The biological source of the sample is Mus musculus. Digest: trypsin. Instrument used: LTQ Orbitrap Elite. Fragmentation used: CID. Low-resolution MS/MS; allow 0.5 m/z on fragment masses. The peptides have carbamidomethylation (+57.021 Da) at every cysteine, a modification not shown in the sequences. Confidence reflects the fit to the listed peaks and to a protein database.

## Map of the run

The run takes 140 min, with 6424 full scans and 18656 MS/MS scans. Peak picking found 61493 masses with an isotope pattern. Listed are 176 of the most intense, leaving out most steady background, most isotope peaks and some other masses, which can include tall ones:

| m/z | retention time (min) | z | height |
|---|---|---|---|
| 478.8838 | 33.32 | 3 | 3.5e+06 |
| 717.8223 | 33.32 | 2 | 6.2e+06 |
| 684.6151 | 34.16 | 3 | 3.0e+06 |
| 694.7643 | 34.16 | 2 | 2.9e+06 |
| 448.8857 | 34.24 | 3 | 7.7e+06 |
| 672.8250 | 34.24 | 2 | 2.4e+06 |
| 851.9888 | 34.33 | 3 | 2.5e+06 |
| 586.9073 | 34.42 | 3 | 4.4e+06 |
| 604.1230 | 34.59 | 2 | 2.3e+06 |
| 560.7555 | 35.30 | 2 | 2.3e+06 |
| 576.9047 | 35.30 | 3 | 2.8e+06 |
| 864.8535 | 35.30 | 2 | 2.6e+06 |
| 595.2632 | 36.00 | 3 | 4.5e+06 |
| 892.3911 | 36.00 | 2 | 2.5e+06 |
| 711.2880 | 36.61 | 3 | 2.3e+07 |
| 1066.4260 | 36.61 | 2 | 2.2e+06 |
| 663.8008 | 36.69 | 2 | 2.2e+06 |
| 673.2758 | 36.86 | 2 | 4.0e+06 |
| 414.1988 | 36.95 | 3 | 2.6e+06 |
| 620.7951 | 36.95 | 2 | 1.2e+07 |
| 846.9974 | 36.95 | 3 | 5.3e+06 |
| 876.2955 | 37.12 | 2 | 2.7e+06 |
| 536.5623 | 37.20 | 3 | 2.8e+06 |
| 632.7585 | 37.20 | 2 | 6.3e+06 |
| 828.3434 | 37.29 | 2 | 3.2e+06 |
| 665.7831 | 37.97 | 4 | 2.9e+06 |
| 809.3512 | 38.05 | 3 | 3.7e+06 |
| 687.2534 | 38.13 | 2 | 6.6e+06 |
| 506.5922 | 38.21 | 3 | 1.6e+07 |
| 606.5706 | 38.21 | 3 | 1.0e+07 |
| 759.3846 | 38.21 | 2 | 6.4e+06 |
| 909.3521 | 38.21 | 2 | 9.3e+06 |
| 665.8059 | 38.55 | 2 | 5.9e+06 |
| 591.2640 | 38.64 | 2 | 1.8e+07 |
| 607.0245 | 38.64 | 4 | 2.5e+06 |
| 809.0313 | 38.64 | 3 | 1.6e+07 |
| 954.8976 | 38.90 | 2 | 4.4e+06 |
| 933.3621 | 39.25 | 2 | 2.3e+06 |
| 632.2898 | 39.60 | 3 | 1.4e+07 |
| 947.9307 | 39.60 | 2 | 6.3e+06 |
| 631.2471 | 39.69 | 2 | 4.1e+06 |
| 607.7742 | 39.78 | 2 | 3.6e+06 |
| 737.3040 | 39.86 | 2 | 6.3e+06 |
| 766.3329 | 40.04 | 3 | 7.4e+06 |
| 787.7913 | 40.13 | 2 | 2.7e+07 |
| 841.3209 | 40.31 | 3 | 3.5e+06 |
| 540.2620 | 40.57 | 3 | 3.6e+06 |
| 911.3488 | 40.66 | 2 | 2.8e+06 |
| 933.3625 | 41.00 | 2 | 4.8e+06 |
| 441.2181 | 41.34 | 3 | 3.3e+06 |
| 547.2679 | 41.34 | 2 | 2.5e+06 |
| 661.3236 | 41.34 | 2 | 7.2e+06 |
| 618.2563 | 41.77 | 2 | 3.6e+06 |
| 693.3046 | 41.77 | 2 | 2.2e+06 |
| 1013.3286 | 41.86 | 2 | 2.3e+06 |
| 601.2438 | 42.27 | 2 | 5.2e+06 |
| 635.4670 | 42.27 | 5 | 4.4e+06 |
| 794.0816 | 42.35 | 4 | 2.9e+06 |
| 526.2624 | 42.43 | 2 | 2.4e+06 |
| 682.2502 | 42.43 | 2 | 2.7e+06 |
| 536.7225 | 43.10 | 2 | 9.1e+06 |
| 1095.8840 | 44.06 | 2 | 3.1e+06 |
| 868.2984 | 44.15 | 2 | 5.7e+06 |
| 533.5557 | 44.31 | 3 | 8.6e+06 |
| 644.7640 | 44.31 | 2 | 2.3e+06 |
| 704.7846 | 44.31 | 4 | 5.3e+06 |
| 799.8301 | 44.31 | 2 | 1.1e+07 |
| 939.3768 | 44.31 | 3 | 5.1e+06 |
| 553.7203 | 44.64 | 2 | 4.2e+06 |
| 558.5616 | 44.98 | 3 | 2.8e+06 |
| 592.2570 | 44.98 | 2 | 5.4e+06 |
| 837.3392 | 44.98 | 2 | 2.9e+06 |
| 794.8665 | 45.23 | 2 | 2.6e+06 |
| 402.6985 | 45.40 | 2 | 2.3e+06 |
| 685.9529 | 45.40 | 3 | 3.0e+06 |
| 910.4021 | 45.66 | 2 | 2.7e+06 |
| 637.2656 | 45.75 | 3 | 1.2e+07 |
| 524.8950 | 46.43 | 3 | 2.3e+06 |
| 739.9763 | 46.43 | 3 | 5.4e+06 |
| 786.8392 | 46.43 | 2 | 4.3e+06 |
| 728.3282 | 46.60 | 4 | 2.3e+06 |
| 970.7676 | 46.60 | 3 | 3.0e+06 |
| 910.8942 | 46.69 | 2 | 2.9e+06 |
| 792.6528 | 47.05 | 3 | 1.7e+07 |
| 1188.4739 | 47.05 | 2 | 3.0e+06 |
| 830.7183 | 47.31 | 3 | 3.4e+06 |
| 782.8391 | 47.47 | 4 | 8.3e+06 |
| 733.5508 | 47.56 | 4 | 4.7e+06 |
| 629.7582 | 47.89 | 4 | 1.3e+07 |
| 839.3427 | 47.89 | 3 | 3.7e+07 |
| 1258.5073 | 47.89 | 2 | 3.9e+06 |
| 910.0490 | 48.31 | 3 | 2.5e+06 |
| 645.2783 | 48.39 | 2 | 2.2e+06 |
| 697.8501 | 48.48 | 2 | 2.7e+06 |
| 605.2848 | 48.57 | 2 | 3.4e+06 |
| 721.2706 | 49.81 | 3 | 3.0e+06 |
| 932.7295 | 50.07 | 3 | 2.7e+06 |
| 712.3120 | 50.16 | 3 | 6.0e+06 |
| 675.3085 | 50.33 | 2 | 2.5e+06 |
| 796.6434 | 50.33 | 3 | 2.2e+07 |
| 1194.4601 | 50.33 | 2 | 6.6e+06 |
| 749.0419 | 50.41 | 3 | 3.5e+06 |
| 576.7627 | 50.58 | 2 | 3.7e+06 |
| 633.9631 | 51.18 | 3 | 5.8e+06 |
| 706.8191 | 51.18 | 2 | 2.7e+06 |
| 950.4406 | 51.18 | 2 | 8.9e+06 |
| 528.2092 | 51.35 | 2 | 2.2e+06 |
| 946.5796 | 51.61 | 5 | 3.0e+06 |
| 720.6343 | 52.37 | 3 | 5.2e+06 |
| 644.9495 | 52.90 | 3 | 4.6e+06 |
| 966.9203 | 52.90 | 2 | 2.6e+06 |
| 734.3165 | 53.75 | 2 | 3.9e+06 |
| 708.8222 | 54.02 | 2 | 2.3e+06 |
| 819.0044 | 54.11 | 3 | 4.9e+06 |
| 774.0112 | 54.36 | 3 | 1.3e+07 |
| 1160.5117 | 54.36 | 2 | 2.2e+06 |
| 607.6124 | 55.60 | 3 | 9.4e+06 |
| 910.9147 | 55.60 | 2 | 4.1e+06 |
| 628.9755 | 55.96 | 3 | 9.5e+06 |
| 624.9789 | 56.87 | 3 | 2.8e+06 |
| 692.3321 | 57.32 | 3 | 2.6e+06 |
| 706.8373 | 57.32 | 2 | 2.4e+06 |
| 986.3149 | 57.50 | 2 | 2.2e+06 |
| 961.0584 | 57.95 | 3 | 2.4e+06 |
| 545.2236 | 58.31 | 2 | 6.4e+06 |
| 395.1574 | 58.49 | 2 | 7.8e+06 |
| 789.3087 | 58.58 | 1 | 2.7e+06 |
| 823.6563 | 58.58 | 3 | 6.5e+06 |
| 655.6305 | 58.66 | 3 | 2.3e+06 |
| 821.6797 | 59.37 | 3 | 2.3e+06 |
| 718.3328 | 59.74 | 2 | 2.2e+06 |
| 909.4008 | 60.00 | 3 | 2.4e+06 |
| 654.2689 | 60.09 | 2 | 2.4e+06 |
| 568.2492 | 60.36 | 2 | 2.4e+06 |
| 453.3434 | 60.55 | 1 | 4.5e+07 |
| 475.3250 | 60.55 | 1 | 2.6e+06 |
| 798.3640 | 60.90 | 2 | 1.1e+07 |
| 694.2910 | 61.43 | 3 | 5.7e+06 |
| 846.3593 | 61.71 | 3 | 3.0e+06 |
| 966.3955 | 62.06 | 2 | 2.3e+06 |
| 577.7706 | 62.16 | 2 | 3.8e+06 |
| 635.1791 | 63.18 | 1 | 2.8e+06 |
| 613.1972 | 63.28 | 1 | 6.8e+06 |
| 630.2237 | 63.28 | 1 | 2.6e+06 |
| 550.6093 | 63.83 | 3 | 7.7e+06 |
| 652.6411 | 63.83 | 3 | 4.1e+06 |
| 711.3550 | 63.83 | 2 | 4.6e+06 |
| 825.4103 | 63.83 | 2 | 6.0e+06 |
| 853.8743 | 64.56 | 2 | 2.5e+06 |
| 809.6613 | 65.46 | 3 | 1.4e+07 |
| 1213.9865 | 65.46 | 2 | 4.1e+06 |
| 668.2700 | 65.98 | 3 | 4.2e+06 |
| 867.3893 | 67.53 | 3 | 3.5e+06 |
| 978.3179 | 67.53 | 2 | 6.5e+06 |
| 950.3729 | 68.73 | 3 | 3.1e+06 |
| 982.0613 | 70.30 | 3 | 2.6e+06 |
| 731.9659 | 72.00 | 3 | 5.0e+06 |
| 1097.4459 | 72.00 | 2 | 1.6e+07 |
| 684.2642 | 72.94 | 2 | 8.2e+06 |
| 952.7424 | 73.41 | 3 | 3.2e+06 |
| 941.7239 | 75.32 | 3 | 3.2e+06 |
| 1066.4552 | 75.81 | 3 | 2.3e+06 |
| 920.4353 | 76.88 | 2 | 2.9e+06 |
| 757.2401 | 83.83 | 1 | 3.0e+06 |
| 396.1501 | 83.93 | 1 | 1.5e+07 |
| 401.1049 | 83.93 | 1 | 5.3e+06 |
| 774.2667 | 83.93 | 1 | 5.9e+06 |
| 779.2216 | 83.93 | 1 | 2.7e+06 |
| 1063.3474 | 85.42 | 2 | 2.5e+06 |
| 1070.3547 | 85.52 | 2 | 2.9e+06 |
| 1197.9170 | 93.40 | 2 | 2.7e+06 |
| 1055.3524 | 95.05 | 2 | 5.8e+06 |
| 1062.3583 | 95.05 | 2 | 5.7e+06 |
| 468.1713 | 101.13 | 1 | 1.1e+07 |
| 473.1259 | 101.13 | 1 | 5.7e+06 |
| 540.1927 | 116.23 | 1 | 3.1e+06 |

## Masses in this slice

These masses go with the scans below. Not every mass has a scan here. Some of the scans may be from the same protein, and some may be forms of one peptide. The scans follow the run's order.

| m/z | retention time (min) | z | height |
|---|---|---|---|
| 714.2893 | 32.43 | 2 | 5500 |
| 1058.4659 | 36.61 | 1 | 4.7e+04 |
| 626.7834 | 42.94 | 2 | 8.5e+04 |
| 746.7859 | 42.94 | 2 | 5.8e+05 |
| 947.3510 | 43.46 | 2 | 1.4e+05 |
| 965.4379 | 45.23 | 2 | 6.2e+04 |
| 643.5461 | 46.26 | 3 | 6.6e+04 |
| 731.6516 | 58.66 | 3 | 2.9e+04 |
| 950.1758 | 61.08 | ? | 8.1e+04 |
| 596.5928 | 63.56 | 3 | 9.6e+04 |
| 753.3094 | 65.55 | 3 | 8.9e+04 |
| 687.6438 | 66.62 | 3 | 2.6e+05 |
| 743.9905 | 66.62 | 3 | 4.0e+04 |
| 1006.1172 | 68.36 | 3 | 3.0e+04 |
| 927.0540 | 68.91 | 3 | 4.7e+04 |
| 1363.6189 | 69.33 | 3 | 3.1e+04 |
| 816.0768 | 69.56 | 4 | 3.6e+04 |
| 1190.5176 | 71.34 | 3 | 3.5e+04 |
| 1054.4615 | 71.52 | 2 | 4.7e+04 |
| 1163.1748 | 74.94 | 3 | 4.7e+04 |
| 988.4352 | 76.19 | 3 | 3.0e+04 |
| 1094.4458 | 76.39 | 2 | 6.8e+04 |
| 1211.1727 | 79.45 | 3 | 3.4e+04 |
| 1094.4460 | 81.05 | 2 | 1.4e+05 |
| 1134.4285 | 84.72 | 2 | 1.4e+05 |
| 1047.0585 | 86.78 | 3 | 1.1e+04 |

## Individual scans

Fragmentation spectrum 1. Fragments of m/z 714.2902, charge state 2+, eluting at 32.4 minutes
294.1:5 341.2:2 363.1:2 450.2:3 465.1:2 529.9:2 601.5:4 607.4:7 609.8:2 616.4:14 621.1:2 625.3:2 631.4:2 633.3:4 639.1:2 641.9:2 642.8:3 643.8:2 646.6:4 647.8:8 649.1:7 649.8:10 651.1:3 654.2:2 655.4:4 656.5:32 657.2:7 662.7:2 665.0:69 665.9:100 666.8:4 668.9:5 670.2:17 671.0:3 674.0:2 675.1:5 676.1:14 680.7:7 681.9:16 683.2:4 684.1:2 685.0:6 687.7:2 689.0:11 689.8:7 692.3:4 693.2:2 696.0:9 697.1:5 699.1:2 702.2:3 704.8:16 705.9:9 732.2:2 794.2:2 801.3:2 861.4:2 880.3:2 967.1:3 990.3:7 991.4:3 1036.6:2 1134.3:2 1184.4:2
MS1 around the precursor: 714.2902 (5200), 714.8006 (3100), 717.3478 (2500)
Suggested sequence: RHS(+79.97)SPSSPTS(+79.97)PK
Estimated confidence: 25%
Next best: RHSS(+79.97)PSSPTS(+79.97)PK (25%); RHS(+79.97)SPSS(+79.97)PTSPK (10%); RHSS(+79.97)PSS(+79.97)PTSPK (10%)
Localization is not certain.
Assigned peaks, assuming the first:
- 294.1: b2
- 363.1: b3-H3PO4
- 450.2: b4-H3PO4
- 665.0: parent-H3PO4++
- 801.3: b7-H2O
- 880.3: y8
- 1036.6: y10-H3PO4
- 1134.3: y10
- 1184.4: b10

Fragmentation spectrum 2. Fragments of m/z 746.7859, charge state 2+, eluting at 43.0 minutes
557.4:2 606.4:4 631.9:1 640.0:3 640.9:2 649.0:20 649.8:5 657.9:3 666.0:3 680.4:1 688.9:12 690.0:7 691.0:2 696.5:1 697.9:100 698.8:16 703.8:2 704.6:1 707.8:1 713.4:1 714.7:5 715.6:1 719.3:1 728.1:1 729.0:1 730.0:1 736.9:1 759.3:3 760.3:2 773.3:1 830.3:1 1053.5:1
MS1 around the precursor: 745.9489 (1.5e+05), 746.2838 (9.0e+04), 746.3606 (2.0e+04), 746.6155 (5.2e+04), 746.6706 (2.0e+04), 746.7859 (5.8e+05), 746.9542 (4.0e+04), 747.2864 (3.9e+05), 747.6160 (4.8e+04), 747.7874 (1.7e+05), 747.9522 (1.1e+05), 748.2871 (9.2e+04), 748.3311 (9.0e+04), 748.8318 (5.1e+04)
Suggested sequence: GGS(+79.97)SAS(+79.97)LHNSLM(+15.99)R
Estimated confidence: 45%
Next best: GGS(+79.97)SASLHNS(+79.97)LM(+15.99)R (30%); GGS(+79.97)S(+79.97)ASLHNSLM(+15.99)R (10%)
Localization is not certain.
Assigned peaks, assuming the first:
- 557.4: y10-H3PO4++
- 606.4: y10++
- 697.9: parent-H3PO4++
- 759.3: b8-H3PO4
- 760.3: b8-H3PO4 iso1

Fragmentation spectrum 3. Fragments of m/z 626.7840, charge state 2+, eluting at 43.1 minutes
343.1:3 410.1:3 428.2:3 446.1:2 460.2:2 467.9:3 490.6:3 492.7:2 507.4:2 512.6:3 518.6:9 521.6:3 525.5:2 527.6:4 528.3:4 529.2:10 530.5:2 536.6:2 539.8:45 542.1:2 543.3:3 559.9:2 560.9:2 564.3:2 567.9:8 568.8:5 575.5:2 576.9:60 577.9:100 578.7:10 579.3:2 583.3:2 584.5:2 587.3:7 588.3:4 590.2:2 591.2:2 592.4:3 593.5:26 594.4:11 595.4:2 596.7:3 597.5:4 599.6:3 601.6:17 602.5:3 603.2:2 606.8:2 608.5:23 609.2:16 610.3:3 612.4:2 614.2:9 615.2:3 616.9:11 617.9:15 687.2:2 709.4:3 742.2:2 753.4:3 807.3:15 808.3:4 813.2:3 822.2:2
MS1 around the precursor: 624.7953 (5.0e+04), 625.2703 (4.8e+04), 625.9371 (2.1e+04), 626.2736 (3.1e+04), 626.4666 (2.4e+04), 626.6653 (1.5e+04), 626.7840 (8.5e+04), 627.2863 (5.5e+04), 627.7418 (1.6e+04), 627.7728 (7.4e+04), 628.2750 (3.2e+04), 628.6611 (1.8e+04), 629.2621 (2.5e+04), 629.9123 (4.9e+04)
Suggested sequence: SSPSSPS(+79.97)PTLGR
Estimated confidence: 60%
Next best: SSPSSPSPT(+79.97)LGR (30%)
Localization is not certain.
Assigned peaks, assuming the first:
- 539.8: y10++
- 577.9: parent-H3PO4++
- 617.9: parent-H2O++
- 807.3: b8 or y7

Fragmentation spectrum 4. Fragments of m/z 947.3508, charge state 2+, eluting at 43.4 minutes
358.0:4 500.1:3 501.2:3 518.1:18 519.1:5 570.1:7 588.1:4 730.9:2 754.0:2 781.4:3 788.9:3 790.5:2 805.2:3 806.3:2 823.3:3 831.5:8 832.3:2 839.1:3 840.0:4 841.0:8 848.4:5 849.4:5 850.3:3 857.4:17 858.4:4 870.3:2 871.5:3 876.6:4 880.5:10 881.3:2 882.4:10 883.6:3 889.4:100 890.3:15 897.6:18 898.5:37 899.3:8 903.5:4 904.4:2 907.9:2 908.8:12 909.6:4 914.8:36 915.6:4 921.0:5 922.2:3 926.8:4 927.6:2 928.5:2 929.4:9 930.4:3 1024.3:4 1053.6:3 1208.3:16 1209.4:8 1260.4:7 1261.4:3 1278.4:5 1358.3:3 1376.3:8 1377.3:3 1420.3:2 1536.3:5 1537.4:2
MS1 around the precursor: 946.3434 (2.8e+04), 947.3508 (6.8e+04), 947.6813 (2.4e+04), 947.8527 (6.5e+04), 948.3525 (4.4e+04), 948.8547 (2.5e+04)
Suggested sequence: SETS(+79.97)SNPSS(+79.97)PEICPNK
Estimated confidence: 45%
Next best: SETSS(+79.97)NPSS(+79.97)PEICPNK (40%); SET(+79.97)SSNPSS(+79.97)PEICPNK (5%)
Localization is not certain.
Assigned peaks, assuming the first:
- 358.0: y3
- 500.1: y4-H2O
- 518.1: y4
- 519.1: y4 iso1
- 588.1: b6-H3PO4
- 788.9: y13++
- 857.4: y7
- 858.4: y7 iso1
- 870.3: b8
- 898.5: parent-H3PO4++
- 1024.3: y8
- 1208.3: y10
- 1209.4: y10 iso1
- 1278.4: b12-H3PO4
- 1358.3: b12-H2O
- 1376.3: b12
- 1377.3: b12 iso1
- 1536.3: b13
- 1537.4: b13 iso1

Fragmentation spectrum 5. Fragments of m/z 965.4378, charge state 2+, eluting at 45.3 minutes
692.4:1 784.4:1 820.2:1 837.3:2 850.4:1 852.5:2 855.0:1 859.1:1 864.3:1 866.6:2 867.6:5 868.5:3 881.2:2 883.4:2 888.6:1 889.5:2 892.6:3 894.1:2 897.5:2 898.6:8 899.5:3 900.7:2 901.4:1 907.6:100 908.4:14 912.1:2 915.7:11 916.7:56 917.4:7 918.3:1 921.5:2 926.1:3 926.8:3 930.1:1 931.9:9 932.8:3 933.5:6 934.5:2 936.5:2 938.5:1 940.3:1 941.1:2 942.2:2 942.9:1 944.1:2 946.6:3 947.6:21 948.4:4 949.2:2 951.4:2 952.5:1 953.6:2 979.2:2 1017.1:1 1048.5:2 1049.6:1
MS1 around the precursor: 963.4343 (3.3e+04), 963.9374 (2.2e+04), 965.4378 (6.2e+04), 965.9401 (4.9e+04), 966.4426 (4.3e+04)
Suggested sequence: EQKLS(+79.97)TDDLKTEEEGK
Estimated confidence: 65%
Next best: EQKLST(+79.97)DDLKTEEEGK (30%)
Localization is not certain.
Assigned peaks, assuming the first:
- 916.7: parent-H3PO4++
- 933.5: y8
- 934.5: y8 iso1
- 1048.5: y9
- 1049.6: y9 iso1

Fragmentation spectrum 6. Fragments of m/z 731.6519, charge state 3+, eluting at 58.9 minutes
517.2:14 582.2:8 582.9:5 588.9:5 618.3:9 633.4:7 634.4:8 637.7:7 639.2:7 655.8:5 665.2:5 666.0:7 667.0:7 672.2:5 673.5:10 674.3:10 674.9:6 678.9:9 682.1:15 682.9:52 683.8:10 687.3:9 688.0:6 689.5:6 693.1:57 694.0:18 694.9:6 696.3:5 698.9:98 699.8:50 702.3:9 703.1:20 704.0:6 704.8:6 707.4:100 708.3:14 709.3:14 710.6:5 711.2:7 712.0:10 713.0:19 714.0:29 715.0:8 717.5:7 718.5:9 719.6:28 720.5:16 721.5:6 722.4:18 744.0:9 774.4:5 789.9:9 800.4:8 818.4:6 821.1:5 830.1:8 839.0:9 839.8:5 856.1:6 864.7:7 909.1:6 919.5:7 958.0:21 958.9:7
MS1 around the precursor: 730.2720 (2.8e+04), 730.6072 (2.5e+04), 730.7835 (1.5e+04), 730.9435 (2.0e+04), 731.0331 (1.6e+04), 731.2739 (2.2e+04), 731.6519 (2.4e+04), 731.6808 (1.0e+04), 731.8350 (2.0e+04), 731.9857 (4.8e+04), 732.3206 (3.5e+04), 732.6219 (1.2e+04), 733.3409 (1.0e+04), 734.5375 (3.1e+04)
Suggested sequence: DYGEELRS(+79.97)PM(+15.99)TSLTPGESK
Estimated confidence: 98%
Assigned peaks:
- 517.2: y5
- 588.9: b10-H3PO4++
- 618.3: y6
- 682.9: b12-H3PO4++
- 698.9: parent-H3PO4+++
- 707.4: b6
- 708.3: b6 iso1
- 744.0: y13++
- 789.9: b14-H3PO4++
- 800.4: y14++ or y8-H2O
- 818.4: y8
- 839.0: b14++
- 919.5: y9
- 958.0: y17++

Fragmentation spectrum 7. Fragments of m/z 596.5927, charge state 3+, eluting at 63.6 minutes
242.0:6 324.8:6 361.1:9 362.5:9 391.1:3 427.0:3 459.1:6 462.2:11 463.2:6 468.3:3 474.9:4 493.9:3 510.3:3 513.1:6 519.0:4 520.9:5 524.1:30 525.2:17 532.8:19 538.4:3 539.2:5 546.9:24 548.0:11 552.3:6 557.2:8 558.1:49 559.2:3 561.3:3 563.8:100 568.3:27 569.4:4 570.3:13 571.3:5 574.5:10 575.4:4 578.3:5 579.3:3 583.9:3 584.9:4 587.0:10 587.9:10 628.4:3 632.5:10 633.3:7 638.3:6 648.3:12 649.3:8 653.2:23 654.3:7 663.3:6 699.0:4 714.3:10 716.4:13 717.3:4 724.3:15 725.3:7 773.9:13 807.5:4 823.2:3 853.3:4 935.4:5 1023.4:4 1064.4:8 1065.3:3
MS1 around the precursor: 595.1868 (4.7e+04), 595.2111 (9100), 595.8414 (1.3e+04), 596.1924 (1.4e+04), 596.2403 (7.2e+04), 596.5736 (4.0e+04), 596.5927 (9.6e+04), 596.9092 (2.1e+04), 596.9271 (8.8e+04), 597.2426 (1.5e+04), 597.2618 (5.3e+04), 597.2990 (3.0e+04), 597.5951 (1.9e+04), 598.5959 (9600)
Suggested sequence: VAAPSSS(+79.97)PSAEAEYWR
Estimated confidence: 90%
Assigned peaks:
- 242.0: b3
- 361.1: y2
- 468.3: b10++
- 524.1: y3
- 532.8: b11++
- 563.8: parent-H3PO4+++
- 568.3: b12++
- 583.9: b13-H3PO4++
- 632.5: b13++ or y11-H3PO4++
- 638.3: y10++
- 653.2: y4
- 654.3: y4 iso1
- 714.3: b14++
- 716.4: y12-H2O++
- 724.3: y5
- 773.9: y13++
- 853.3: y6
- 935.4: b10
- 1064.4: b11
- 1065.3: b11 iso1

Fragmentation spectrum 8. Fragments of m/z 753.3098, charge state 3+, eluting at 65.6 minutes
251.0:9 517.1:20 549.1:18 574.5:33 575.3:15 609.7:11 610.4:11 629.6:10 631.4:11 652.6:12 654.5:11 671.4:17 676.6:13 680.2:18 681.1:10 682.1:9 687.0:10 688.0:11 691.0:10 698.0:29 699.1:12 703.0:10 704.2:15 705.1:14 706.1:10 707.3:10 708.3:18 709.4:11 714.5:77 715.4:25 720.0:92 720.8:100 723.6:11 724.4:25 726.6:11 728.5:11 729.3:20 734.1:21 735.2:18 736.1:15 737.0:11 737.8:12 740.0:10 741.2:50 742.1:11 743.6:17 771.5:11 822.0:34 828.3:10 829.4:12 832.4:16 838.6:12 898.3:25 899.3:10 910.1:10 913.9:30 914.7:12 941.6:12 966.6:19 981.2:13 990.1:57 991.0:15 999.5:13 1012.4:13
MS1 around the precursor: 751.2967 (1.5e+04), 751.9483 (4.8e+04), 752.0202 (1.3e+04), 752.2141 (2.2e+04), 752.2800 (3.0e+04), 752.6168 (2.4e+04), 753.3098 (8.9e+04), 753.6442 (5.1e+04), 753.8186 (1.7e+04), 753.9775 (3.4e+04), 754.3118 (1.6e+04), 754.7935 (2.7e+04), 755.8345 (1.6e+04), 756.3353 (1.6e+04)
Suggested sequence: DYGEELRS(+79.97)PMTSLT(+79.97)PGESK via the M+1 peak
Estimated confidence: 85%
Next best: DYGEELRS(+79.97)PMTS(+79.97)LTPGESK via the M+1 peak (10%)
Localization is not certain.
Assigned peaks, assuming the first:
- 251.0: a2
- 517.1: y5
- 629.6: b10++
- 631.4: b11-H3PO4++
- 680.2: b11++ or y6-H2O
- 698.0: y6 or y12++
- 714.5: y18+++ or b12-H2O++
- 720.0: parent-H3PO4+++
- 723.6: b12++
- 822.0: b14-H3PO4++
- 832.4: y14++
- 898.3: y8
- 899.3: y8 iso1
- 990.1: y17++
- 999.5: y9
- 1012.4: b17++ or b8-H2O

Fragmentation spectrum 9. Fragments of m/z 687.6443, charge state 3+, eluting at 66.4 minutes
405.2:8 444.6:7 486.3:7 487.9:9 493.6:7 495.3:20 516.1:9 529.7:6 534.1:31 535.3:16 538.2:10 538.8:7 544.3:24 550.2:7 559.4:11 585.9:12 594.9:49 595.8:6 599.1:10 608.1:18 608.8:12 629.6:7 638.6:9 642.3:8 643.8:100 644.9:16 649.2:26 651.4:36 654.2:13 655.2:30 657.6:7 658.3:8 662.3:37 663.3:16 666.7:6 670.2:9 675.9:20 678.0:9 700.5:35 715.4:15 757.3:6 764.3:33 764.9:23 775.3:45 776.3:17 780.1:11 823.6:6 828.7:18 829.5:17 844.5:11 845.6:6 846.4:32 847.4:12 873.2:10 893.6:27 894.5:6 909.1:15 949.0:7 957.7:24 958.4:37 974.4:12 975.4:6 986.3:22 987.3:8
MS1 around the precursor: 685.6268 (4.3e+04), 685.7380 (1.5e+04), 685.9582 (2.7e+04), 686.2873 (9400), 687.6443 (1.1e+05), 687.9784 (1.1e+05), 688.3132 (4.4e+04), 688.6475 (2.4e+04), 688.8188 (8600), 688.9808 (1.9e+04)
Suggested sequence: RSYSS(+79.97)PDITQALQEEEK
Estimated confidence: 55%
Next best: RS(+79.97)YSSPDITQALQEEEK (25%); RSYS(+79.97)SPDITQALQEEEK (15%)
Localization is not certain.
Assigned peaks, assuming the first:
- 405.2: y3
- 444.6: b8-H3PO4++
- 487.9: y8++
- 493.6: b8++
- 495.3: b9-H3PO4++
- 516.1: y4-H2O
- 534.1: y4
- 538.2: y9++
- 544.3: b9++
- 559.4: b10-H3PO4++
- 594.9: y10++ or b11-H3PO4++
- 599.1: b10-H2O++
- 643.8: b11++
- 651.4: b12-H3PO4++
- 655.2: parent-H3PO4+++
- 662.3: y5
- 663.3: y5 iso1
- 700.5: b12++
- 715.4: b13-H3PO4++
- 757.3: y6-H2O
- 764.3: b13++
- 775.3: y6
- 776.3: y6 iso1
- 780.1: b14-H3PO4++
- 828.7: b14++
- 844.5: b15-H3PO4++
- 846.4: y7
- 847.4: y7 iso1
- 873.2: b7
- 893.6: b15++
- 909.1: b16-H3PO4++ or y15++
- 974.4: y8
- 975.4: y8 iso1
- 986.3: b8
- 987.3: b8 iso1

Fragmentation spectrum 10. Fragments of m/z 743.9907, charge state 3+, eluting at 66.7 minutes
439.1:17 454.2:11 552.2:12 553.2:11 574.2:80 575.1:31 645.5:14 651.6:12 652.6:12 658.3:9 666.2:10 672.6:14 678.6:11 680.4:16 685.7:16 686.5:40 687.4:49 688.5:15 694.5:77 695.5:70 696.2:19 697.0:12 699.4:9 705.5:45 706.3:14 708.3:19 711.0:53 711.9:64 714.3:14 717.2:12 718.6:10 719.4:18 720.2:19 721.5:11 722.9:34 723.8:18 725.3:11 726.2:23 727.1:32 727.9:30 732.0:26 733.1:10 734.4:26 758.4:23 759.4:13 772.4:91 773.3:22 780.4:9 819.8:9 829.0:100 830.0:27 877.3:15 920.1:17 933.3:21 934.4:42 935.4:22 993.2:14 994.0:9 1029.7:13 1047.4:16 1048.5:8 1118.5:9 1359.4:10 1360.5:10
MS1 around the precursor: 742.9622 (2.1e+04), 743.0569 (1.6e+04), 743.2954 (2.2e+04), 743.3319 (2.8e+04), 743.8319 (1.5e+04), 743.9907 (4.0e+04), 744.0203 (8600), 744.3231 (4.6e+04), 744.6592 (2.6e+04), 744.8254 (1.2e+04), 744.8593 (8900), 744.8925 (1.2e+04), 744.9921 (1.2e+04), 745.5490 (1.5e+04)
Suggested sequence: AEEAAQENAS(+79.97)DYLAIPSENK
Estimated confidence: 75%
Next best: AEEAAQENASDY(+79.97)LAIPSENK (15%)
Localization is not certain.
Assigned peaks, assuming the first:
- 454.2: b5-H2O
- 574.2: y5
- 575.1: y5 iso1
- 645.5: y12-H3PO4++
- 680.4: b12++
- 687.4: y6
- 688.5: y6 iso1
- 694.5: y12++
- 711.0: parent-H3PO4+++
- 758.4: y7
- 759.4: y7 iso1
- 772.4: b14++
- 829.0: b15++
- 877.3: b16++
- 1359.4: b12
- 1360.5: b12 iso1

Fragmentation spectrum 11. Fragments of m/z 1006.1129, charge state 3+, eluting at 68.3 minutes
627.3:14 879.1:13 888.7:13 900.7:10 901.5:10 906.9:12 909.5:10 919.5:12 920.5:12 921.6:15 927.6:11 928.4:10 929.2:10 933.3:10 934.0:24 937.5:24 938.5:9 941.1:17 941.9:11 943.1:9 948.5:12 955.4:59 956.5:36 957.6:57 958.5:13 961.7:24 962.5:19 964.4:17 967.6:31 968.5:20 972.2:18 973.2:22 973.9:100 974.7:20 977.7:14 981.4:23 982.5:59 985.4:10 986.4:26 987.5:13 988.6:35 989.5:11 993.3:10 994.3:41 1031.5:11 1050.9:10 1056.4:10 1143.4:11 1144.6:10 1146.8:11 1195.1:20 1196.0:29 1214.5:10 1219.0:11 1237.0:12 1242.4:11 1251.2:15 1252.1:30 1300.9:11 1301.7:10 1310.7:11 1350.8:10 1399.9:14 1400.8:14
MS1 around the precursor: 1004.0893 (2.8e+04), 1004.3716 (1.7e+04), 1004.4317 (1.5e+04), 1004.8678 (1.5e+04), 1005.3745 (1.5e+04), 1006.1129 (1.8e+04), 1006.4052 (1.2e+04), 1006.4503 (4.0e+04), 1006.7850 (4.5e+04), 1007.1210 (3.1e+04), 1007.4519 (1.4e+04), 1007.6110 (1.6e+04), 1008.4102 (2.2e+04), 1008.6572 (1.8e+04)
Suggested sequence: M(+15.99)APTPIPTRS(+79.97)PSDS(+79.97)STASTPIAEQIER
Estimated confidence: 15%
Next best: M(+15.99)APTPIPTRS(+79.97)PS(+79.97)DSSTASTPIAEQIER (15%); M(+15.99)APTPIPTRS(+79.97)PSDSS(+79.97)TASTPIAEQIER (15%); M(+15.99)APTPIPTRS(+79.97)PSDSST(+79.97)ASTPIAEQIER (5%)
Localization is not certain.
Assigned peaks, assuming the first:
- 627.3: b6
- 937.5: b17++ or y8-H2O
- 955.4: y8
- 956.5: y8 iso1
- 957.6: y26+++
- 973.9: parent-H3PO4+++
- 981.4: b9 or b18++
- 982.5: b19-H3PO4++
- 1031.5: b19++ or b20-H3PO4++
- 1143.4: y10
- 1144.6: y10 iso1
- 1214.5: y11
- 1252.1: y22++
- 1300.9: y23++ or b24++
- 1399.9: y25++

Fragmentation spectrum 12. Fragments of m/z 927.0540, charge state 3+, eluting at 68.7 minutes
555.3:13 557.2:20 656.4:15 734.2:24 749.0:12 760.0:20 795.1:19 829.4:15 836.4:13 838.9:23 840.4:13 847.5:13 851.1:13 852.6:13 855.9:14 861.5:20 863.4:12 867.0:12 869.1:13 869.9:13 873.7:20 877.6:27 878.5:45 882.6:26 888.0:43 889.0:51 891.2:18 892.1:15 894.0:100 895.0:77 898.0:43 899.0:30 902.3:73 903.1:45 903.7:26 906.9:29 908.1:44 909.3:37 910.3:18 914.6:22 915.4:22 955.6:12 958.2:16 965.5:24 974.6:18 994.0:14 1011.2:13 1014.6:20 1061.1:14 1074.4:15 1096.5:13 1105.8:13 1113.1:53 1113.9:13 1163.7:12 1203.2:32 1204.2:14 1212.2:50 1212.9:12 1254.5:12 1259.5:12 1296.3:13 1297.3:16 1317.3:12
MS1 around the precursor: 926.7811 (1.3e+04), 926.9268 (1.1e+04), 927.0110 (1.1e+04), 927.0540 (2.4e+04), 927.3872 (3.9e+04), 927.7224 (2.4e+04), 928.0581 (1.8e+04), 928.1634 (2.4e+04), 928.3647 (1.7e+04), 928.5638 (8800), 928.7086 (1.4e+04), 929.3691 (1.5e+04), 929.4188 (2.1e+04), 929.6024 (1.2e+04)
Suggested sequence: ENIPTPALES(+79.97)TES(+79.97)SNTTIEDEDVK
Estimated confidence: 15%
Next best: ENIPTPALES(+79.97)TESS(+79.97)NTTIEDEDVK (10%); ENIPTPALESTES(+79.97)S(+79.97)NTTIEDEDVK (10%); ENIPTPALESTES(+79.97)SNT(+79.97)TIEDEDVK (10%)
Localization is not certain.
Assigned peaks, assuming the first:
- 555.3: b5
- 734.2: y6
- 760.0: b14-H3PO4++
- 829.4: y7-H2O
- 836.4: b8
- 847.5: y7
- 908.1: y15++
- 965.5: b9
- 974.6: b18-H3PO4++
- 1096.5: b20-H3PO4++
- 1113.1: y19++
- 1163.7: y10 or y20++
- 1212.2: y21++

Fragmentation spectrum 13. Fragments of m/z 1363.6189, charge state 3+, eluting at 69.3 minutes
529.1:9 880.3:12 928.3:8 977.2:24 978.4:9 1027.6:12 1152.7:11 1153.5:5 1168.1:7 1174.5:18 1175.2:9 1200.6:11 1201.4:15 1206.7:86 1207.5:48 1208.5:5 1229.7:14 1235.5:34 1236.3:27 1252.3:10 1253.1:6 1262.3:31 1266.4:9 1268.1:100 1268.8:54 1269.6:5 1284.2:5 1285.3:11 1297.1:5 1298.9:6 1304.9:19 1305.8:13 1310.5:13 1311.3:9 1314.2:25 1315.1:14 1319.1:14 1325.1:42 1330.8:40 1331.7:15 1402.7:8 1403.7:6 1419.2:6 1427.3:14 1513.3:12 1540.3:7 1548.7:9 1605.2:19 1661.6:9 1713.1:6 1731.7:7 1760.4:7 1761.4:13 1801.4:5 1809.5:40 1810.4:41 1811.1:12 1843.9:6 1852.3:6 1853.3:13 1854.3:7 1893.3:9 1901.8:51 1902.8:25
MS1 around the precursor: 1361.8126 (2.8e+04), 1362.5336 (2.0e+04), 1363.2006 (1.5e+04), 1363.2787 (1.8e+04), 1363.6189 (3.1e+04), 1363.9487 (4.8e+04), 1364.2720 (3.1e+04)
Suggested sequence: unassigned

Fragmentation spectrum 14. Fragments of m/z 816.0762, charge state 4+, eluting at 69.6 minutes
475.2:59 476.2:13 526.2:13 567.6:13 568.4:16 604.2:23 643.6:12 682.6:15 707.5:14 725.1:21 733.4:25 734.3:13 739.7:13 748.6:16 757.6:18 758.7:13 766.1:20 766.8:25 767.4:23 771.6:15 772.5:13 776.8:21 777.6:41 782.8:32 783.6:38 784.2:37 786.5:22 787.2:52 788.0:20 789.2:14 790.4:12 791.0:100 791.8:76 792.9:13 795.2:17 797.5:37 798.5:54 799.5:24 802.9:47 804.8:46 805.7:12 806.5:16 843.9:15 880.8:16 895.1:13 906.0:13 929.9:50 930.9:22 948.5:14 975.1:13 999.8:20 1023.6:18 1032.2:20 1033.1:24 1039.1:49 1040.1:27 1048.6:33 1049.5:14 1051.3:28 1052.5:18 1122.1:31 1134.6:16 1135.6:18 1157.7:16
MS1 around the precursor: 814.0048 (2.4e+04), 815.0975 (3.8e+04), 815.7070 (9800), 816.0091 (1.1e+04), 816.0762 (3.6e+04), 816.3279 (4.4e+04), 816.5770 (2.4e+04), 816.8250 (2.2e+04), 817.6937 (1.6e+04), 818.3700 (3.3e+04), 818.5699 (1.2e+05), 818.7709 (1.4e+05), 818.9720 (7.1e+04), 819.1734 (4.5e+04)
Suggested sequence: EGTQQASEGYFS(+79.97)QSQEEEFAQSEEPCAK
Estimated confidence: 30%
Next best: EGTQQASEGYFSQS(+79.97)QEEEFAQSEEPCAK (20%); EGTQQAS(+79.97)EGYFSQSQEEEFAQSEEPCAK (15%); EGTQQASEGY(+79.97)FSQSQEEEFAQSEEPCAK (15%)
Localization is not certain.
Assigned peaks, assuming the first:
- 475.2: y4
- 476.2: y4 iso1
- 526.2: b5-H2O or b10++
- 604.2: y5
- 733.4: y6
- 734.3: y6 iso1
- 791.0: b14++
- 948.5: y8
- 1048.6: b18++
- 1051.3: b10
- 1052.5: b10 iso1
- 1122.1: b19++
- 1157.7: b20++

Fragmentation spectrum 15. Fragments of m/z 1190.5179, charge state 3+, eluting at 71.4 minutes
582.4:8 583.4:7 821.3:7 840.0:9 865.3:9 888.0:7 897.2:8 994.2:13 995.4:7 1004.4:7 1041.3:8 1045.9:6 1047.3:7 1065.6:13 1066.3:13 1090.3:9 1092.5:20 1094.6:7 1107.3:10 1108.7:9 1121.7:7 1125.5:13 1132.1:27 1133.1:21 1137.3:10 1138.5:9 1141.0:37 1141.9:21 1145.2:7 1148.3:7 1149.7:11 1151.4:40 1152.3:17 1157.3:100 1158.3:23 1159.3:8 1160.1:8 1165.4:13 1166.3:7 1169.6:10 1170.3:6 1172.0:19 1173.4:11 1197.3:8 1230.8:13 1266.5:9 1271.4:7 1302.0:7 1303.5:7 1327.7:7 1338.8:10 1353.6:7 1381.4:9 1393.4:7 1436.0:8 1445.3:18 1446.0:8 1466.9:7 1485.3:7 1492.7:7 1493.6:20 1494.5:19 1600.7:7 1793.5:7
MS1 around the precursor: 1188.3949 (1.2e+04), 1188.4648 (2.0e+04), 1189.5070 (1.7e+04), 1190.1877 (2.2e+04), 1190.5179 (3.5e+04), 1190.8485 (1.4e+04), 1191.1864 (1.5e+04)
Suggested sequence: KLGGLLPAGGEN(+0.98)GPEATDVS(+79.97)DEDEAAEM(+15.99)EDEAVR via the M+1 peak
Estimated confidence: 55%
Next best: KLGGLLPAGGENGPEATDVS(+79.97)DEDEAAEM(+15.99)EDEAVR via the M+2 peak (25%); KLGGLLPAGGENGPEAT(+79.97)DVSDEDEAAEM(+15.99)EDEAVR via the M+2 peak (10%)
Assigned peaks, assuming the first:
- 582.4: b6
- 840.0: b18++
- 865.3: y7
- 994.2: y8
- 995.4: y8 iso1
- 1045.9: b22-H3PO4++
- 1047.3: y9-H2O
- 1090.3: b12-H2O
- 1108.7: b12
- 1157.3: parent-H3PO4+++
- 1165.4: b13
- 1166.3: b13 iso1
- 1230.8: y22++
- 1303.5: b27-H3PO4++
- 1381.4: y25++
- 1445.3: y27++ or y28-H3PO4++

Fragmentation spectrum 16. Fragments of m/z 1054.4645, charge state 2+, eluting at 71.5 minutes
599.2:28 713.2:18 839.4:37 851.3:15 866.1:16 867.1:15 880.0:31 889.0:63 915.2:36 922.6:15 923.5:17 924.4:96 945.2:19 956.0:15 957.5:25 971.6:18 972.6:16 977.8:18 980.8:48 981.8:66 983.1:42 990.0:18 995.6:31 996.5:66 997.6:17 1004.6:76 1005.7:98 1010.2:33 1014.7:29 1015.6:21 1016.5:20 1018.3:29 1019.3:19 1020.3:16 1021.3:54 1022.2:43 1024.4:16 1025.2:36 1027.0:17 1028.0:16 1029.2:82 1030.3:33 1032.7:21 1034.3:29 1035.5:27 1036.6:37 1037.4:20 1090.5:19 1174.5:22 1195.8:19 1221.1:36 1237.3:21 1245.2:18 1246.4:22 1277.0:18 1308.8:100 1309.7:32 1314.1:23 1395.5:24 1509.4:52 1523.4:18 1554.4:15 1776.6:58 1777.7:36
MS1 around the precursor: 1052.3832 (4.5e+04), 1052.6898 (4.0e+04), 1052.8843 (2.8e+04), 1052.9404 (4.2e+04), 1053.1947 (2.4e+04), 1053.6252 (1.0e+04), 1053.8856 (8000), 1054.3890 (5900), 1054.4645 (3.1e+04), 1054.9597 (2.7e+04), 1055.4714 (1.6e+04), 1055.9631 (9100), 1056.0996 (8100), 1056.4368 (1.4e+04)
Suggested sequence: EAAGGNDSSGATS(+79.97)PINPAVALE
Estimated confidence: 75%
Next best: EAAGGNDS(+79.97)SGATSPINPAVALE (10%)
Localization is not certain.
Assigned peaks, assuming the first:
- 599.2: y6
- 713.2: y7
- 923.5: y9
- 1005.7: parent-H3PO4++
- 1018.3: b12
- 1019.3: b12 iso1
- 1090.5: y10
- 1174.5: y11-NH3
- 1308.8: y14-H3PO4
- 1309.7: y14-H3PO4 iso1
- 1395.5: b15
- 1509.4: b16
- 1776.6: b19
- 1777.7: b19 iso1

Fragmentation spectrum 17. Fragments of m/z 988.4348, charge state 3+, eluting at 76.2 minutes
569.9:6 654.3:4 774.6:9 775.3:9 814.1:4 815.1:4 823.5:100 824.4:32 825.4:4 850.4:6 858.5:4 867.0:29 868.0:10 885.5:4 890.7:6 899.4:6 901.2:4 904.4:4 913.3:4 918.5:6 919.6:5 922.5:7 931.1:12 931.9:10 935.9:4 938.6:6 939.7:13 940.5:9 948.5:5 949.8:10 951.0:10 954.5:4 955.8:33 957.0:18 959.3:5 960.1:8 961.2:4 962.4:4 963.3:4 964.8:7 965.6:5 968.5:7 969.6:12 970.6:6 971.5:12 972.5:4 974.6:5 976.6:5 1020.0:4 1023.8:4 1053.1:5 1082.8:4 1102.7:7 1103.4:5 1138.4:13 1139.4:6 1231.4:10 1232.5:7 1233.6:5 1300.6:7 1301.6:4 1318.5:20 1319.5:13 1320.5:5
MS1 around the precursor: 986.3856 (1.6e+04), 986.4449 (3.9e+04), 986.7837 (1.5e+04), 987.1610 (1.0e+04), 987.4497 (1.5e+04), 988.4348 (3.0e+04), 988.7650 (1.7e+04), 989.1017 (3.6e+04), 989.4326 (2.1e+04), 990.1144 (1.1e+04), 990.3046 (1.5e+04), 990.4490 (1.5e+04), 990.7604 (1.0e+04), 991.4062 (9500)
Suggested sequence: TPQSLEMMAIESPPPSEPAAAECQS(+79.97)PK
Estimated confidence: 90%
Assigned peaks:
- 774.6: y14++ or y15-H3PO4++
- 823.5: y15++
- 867.0: y16++
- 899.4: y7
- 931.1: y17++
- 955.8: parent-H3PO4+++
- 1138.4: y10
- 1139.4: y10 iso1
- 1231.4: b11
- 1232.5: b11 iso1
- 1318.5: b12
- 1319.5: b12 iso1

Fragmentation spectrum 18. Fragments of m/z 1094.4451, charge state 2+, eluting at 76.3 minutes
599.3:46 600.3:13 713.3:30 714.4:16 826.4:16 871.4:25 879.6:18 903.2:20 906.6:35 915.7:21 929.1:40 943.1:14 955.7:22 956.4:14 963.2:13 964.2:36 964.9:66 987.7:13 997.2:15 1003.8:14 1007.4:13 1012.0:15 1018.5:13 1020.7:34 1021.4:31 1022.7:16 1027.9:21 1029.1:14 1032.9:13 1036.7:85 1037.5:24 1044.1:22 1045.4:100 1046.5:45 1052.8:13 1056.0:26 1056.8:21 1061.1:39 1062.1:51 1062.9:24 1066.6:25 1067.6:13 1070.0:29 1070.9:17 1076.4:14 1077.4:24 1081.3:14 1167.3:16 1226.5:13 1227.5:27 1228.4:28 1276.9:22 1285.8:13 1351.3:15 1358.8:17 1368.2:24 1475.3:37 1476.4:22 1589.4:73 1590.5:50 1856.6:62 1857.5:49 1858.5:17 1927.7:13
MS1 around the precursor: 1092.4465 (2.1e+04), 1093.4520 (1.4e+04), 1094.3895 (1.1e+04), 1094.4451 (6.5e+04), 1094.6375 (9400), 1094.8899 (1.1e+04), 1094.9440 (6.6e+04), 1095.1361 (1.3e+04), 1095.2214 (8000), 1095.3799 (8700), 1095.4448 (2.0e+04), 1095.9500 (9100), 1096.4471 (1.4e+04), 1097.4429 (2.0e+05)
Suggested sequence: EAAGGNDS(+79.97)SGATS(+79.97)PINPAVALE
Estimated confidence: 40%
Next best: EAAGGNDSS(+79.97)GATS(+79.97)PINPAVALE (25%); EAAGGNDS(+79.97)SGAT(+79.97)SPINPAVALE (10%); EAAGGNDSSGAT(+79.97)S(+79.97)PINPAVALE (5%)
Localization is not certain.
Assigned peaks, assuming the first:
- 599.3: y6
- 600.3: y6 iso1
- 713.3: y7
- 714.4: y7 iso1
- 826.4: y8
- 997.2: b11
- 1045.4: parent-H3PO4++
- 1167.3: b13-H3PO4
- 1475.3: b15
- 1476.4: b15 iso1
- 1589.4: b16
- 1590.5: b16 iso1
- 1856.6: b19
- 1857.5: b19 iso1
- 1927.7: b20

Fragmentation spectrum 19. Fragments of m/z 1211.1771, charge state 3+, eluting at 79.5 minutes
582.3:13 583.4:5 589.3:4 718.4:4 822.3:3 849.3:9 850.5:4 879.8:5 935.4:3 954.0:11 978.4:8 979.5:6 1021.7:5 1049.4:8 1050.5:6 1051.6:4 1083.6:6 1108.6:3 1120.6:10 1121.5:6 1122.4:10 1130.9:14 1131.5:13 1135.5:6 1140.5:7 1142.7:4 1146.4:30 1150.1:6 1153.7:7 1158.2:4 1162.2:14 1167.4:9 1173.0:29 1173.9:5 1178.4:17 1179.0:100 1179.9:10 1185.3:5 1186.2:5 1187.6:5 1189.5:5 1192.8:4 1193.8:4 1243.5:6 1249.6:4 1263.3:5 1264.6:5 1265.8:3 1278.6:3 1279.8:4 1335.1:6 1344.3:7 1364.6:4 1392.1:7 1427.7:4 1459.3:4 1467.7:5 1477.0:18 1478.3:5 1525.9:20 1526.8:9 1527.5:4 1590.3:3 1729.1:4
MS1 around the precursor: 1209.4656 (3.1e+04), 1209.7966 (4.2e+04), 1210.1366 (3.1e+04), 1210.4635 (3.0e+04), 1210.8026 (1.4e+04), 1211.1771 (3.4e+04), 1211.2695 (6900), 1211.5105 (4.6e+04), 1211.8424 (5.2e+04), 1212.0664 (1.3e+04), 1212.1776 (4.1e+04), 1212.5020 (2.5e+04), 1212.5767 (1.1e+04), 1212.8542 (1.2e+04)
Suggested sequence: KLGGLLPAGGENGPEAT(+79.97)DVS(+79.97)DEDEAAEMEDEAVR
Estimated confidence: 99%
Assigned peaks:
- 582.3: b6
- 583.4: b6 iso1
- 589.3: y5
- 718.4: y6
- 849.3: y7
- 850.5: y7 iso1
- 978.4: y8
- 979.5: y8 iso1
- 1049.4: y9
- 1050.5: y9 iso1
- 1120.6: y10
- 1178.4: parent-H3PO4+++
- 1278.6: b26-H3PO4++
- 1364.6: y12
- 1392.1: b27++
- 1477.0: y27++
- 1525.9: y28++
- 1729.1: b33++

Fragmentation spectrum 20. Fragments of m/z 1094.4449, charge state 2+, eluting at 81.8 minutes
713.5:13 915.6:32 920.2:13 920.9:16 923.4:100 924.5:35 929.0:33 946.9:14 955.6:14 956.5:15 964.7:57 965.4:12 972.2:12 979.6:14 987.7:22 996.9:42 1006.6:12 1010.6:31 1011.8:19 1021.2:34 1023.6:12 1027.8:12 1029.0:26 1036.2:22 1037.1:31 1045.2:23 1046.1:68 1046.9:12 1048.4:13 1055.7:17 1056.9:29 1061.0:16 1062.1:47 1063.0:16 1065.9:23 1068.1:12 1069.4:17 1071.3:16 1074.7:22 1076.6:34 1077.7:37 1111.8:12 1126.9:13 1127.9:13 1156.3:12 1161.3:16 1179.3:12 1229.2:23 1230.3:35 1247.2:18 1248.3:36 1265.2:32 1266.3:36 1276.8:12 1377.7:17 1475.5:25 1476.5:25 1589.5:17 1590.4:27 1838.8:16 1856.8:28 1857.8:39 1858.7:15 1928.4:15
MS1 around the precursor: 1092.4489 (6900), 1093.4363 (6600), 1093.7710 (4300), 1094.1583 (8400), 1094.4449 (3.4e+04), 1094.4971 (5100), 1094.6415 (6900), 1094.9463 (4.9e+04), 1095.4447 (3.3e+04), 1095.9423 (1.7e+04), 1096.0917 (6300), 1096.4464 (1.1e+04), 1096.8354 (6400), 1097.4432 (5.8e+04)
Suggested sequence: EAAGGNDS(+79.97)S(+79.97)GATSPINPAVALE
Estimated confidence: 55%
Next best: EAAGGNDS(+79.97)SGAT(+79.97)SPINPAVALE (15%); EAAGGNDSS(+79.97)GAT(+79.97)SPINPAVALE (10%)
Localization is not certain.
Assigned peaks, assuming the first:
- 713.5: y7
- 923.4: y9
- 924.5: y9 iso1
- 1010.6: y10
- 1011.8: y10 iso1
- 1111.8: y11
- 1161.3: b12-NH3
- 1248.3: b13-NH3
- 1265.2: b13
- 1377.7: b15-H3PO4
- 1475.5: b15
- 1476.5: b15 iso1
- 1589.5: b16
- 1838.8: b19-H2O
- 1856.8: b19
- 1857.8: b19 iso1

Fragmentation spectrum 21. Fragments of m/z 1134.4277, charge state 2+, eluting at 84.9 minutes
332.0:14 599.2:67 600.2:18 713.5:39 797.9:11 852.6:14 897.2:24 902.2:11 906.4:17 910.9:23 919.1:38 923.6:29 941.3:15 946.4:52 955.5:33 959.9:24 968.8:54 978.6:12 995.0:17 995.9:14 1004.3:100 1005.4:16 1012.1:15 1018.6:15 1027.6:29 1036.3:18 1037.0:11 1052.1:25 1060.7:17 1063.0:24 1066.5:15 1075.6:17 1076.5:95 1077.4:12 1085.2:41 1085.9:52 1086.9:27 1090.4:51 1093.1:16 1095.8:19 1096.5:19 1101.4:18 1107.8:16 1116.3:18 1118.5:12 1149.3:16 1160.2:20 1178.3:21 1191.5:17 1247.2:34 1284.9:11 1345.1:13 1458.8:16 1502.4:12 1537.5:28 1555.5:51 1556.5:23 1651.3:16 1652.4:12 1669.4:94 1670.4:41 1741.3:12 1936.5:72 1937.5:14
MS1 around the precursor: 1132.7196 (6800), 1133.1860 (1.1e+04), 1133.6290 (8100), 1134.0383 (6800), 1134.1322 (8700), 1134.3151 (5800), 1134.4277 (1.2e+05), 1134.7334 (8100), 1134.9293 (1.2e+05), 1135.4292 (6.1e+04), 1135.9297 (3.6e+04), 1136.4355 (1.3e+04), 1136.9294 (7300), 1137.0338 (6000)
Suggested sequence: EAAGGNDS(+79.97)S(+79.97)GATS(+79.97)PINPAVALE
Estimated confidence: 75%
Assigned peaks:
- 332.0: y3
- 599.2: y6
- 600.2: y6 iso1
- 713.5: y7
- 906.4: y9-NH3
- 923.6: y9
- 1085.9: parent-H3PO4++
- 1090.4: y10
- 1160.2: b12-H2O
- 1178.3: b12
- 1191.5: y11
- 1247.2: b13-H3PO4
- 1345.1: b13
- 1537.5: b15-H2O
- 1555.5: y15-H3PO4 or b15
- 1651.3: b16-H2O
- 1669.4: b16
- 1670.4: b16 iso1
- 1936.5: b19
- 1937.5: b19 iso1

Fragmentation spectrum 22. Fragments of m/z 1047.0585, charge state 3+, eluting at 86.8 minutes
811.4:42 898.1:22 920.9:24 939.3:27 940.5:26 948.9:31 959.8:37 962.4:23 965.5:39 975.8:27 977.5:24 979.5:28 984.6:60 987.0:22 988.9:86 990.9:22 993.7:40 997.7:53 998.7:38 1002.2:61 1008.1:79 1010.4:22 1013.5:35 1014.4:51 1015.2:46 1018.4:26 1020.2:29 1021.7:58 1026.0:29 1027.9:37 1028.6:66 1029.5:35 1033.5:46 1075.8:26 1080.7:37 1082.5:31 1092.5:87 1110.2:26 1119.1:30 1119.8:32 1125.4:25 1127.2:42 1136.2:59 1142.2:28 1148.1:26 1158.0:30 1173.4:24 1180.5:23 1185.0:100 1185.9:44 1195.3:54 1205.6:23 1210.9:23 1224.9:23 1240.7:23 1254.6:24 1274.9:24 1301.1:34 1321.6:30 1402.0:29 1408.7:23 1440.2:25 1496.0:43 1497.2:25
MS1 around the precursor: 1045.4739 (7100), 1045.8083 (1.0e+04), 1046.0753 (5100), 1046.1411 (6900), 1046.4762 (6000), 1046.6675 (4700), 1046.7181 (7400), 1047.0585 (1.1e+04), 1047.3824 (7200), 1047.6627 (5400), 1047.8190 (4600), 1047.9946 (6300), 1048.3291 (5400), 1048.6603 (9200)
Suggested sequence: unidentified

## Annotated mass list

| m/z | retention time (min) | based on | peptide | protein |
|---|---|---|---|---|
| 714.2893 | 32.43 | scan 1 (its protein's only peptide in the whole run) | RHS(+79.97)SPSSPTS(+79.97)PK (only a guess) | Cdk14, if the peptide is right (rests on one peptide) |
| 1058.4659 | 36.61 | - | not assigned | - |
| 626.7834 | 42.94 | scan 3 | SSPSSPS(+79.97)PTLGR (site uncertain) | Tmem245 |
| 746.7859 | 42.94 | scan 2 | GGS(+79.97)SAS(+79.97)LHNSLM(+15.99)R (only a guess) | Slc24a2, if the peptide is right |
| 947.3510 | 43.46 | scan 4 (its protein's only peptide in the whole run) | SETS(+79.97)SNPSS(+79.97)PEICPNK (site uncertain) | Rap1gap2 (rests on one peptide) |
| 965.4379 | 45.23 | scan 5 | EQKLS(+79.97)TDDLKTEEEGK (site uncertain) | Scn2b |
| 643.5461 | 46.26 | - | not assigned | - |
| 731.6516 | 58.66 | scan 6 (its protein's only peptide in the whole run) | DYGEELRS(+79.97)PM(+15.99)TSLTPGESK | Syt11 (rests on one peptide) |
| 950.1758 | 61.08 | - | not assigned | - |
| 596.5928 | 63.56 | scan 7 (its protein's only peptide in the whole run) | VAAPSSS(+79.97)PSAEAEYWR | Arfgef3 (rests on one peptide) |
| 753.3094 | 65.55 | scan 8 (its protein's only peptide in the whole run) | DYGEELRS(+79.97)PMTSLT(+79.97)PGESK via the M+1 peak (site uncertain) | Syt11 (rests on one peptide) |
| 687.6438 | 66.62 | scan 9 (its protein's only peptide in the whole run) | RSYSS(+79.97)PDITQALQEEEK (site uncertain) | Usp8 (rests on one peptide) |
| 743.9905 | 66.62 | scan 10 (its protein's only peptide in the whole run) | AEEAAQENAS(+79.97)DYLAIPSENK (site uncertain) | Scn3b (rests on one peptide) |
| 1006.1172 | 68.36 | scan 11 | M(+15.99)APTPIPTRS(+79.97)PSDS(+79.97)STASTPIAEQIER (only a guess) | Dbn1, if the peptide is right |
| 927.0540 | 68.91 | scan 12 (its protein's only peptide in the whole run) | ENIPTPALES(+79.97)TES(+79.97)SNTTIEDEDVK (only a guess) | Camk2d, if the peptide is right (rests on one peptide) |
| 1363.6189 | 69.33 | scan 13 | not assigned | - |
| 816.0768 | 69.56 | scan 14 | EGTQQASEGYFS(+79.97)QSQEEEFAQSEEPCAK (only a guess) | a variant or close relative of Dbn1, if the peptide is right |
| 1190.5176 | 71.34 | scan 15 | KLGGLLPAGGEN(+0.98)GPEATDVS(+79.97)DEDEAAEM(+15.99)EDEAVR via the M+1 peak (modification uncertain) | Plcd1 |
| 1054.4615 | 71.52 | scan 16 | EAAGGNDSSGATS(+79.97)PINPAVALE (site uncertain) | L1cam |
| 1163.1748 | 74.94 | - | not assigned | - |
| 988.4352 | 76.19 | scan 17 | TPQSLEMMAIESPPPSEPAAAECQS(+79.97)PK | Caskin1 |
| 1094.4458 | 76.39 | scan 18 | EAAGGNDS(+79.97)SGATS(+79.97)PINPAVALE (only a guess) | L1cam, if the peptide is right |
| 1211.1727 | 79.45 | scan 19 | KLGGLLPAGGENGPEAT(+79.97)DVS(+79.97)DEDEAAEMEDEAVR | Plcd1 |
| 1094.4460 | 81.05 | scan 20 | EAAGGNDS(+79.97)S(+79.97)GATSPINPAVALE (site uncertain) | L1cam |
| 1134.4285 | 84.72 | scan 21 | EAAGGNDS(+79.97)S(+79.97)GATS(+79.97)PINPAVALE (uncertain) | L1cam, if the peptide is right |
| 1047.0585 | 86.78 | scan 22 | not assigned | - |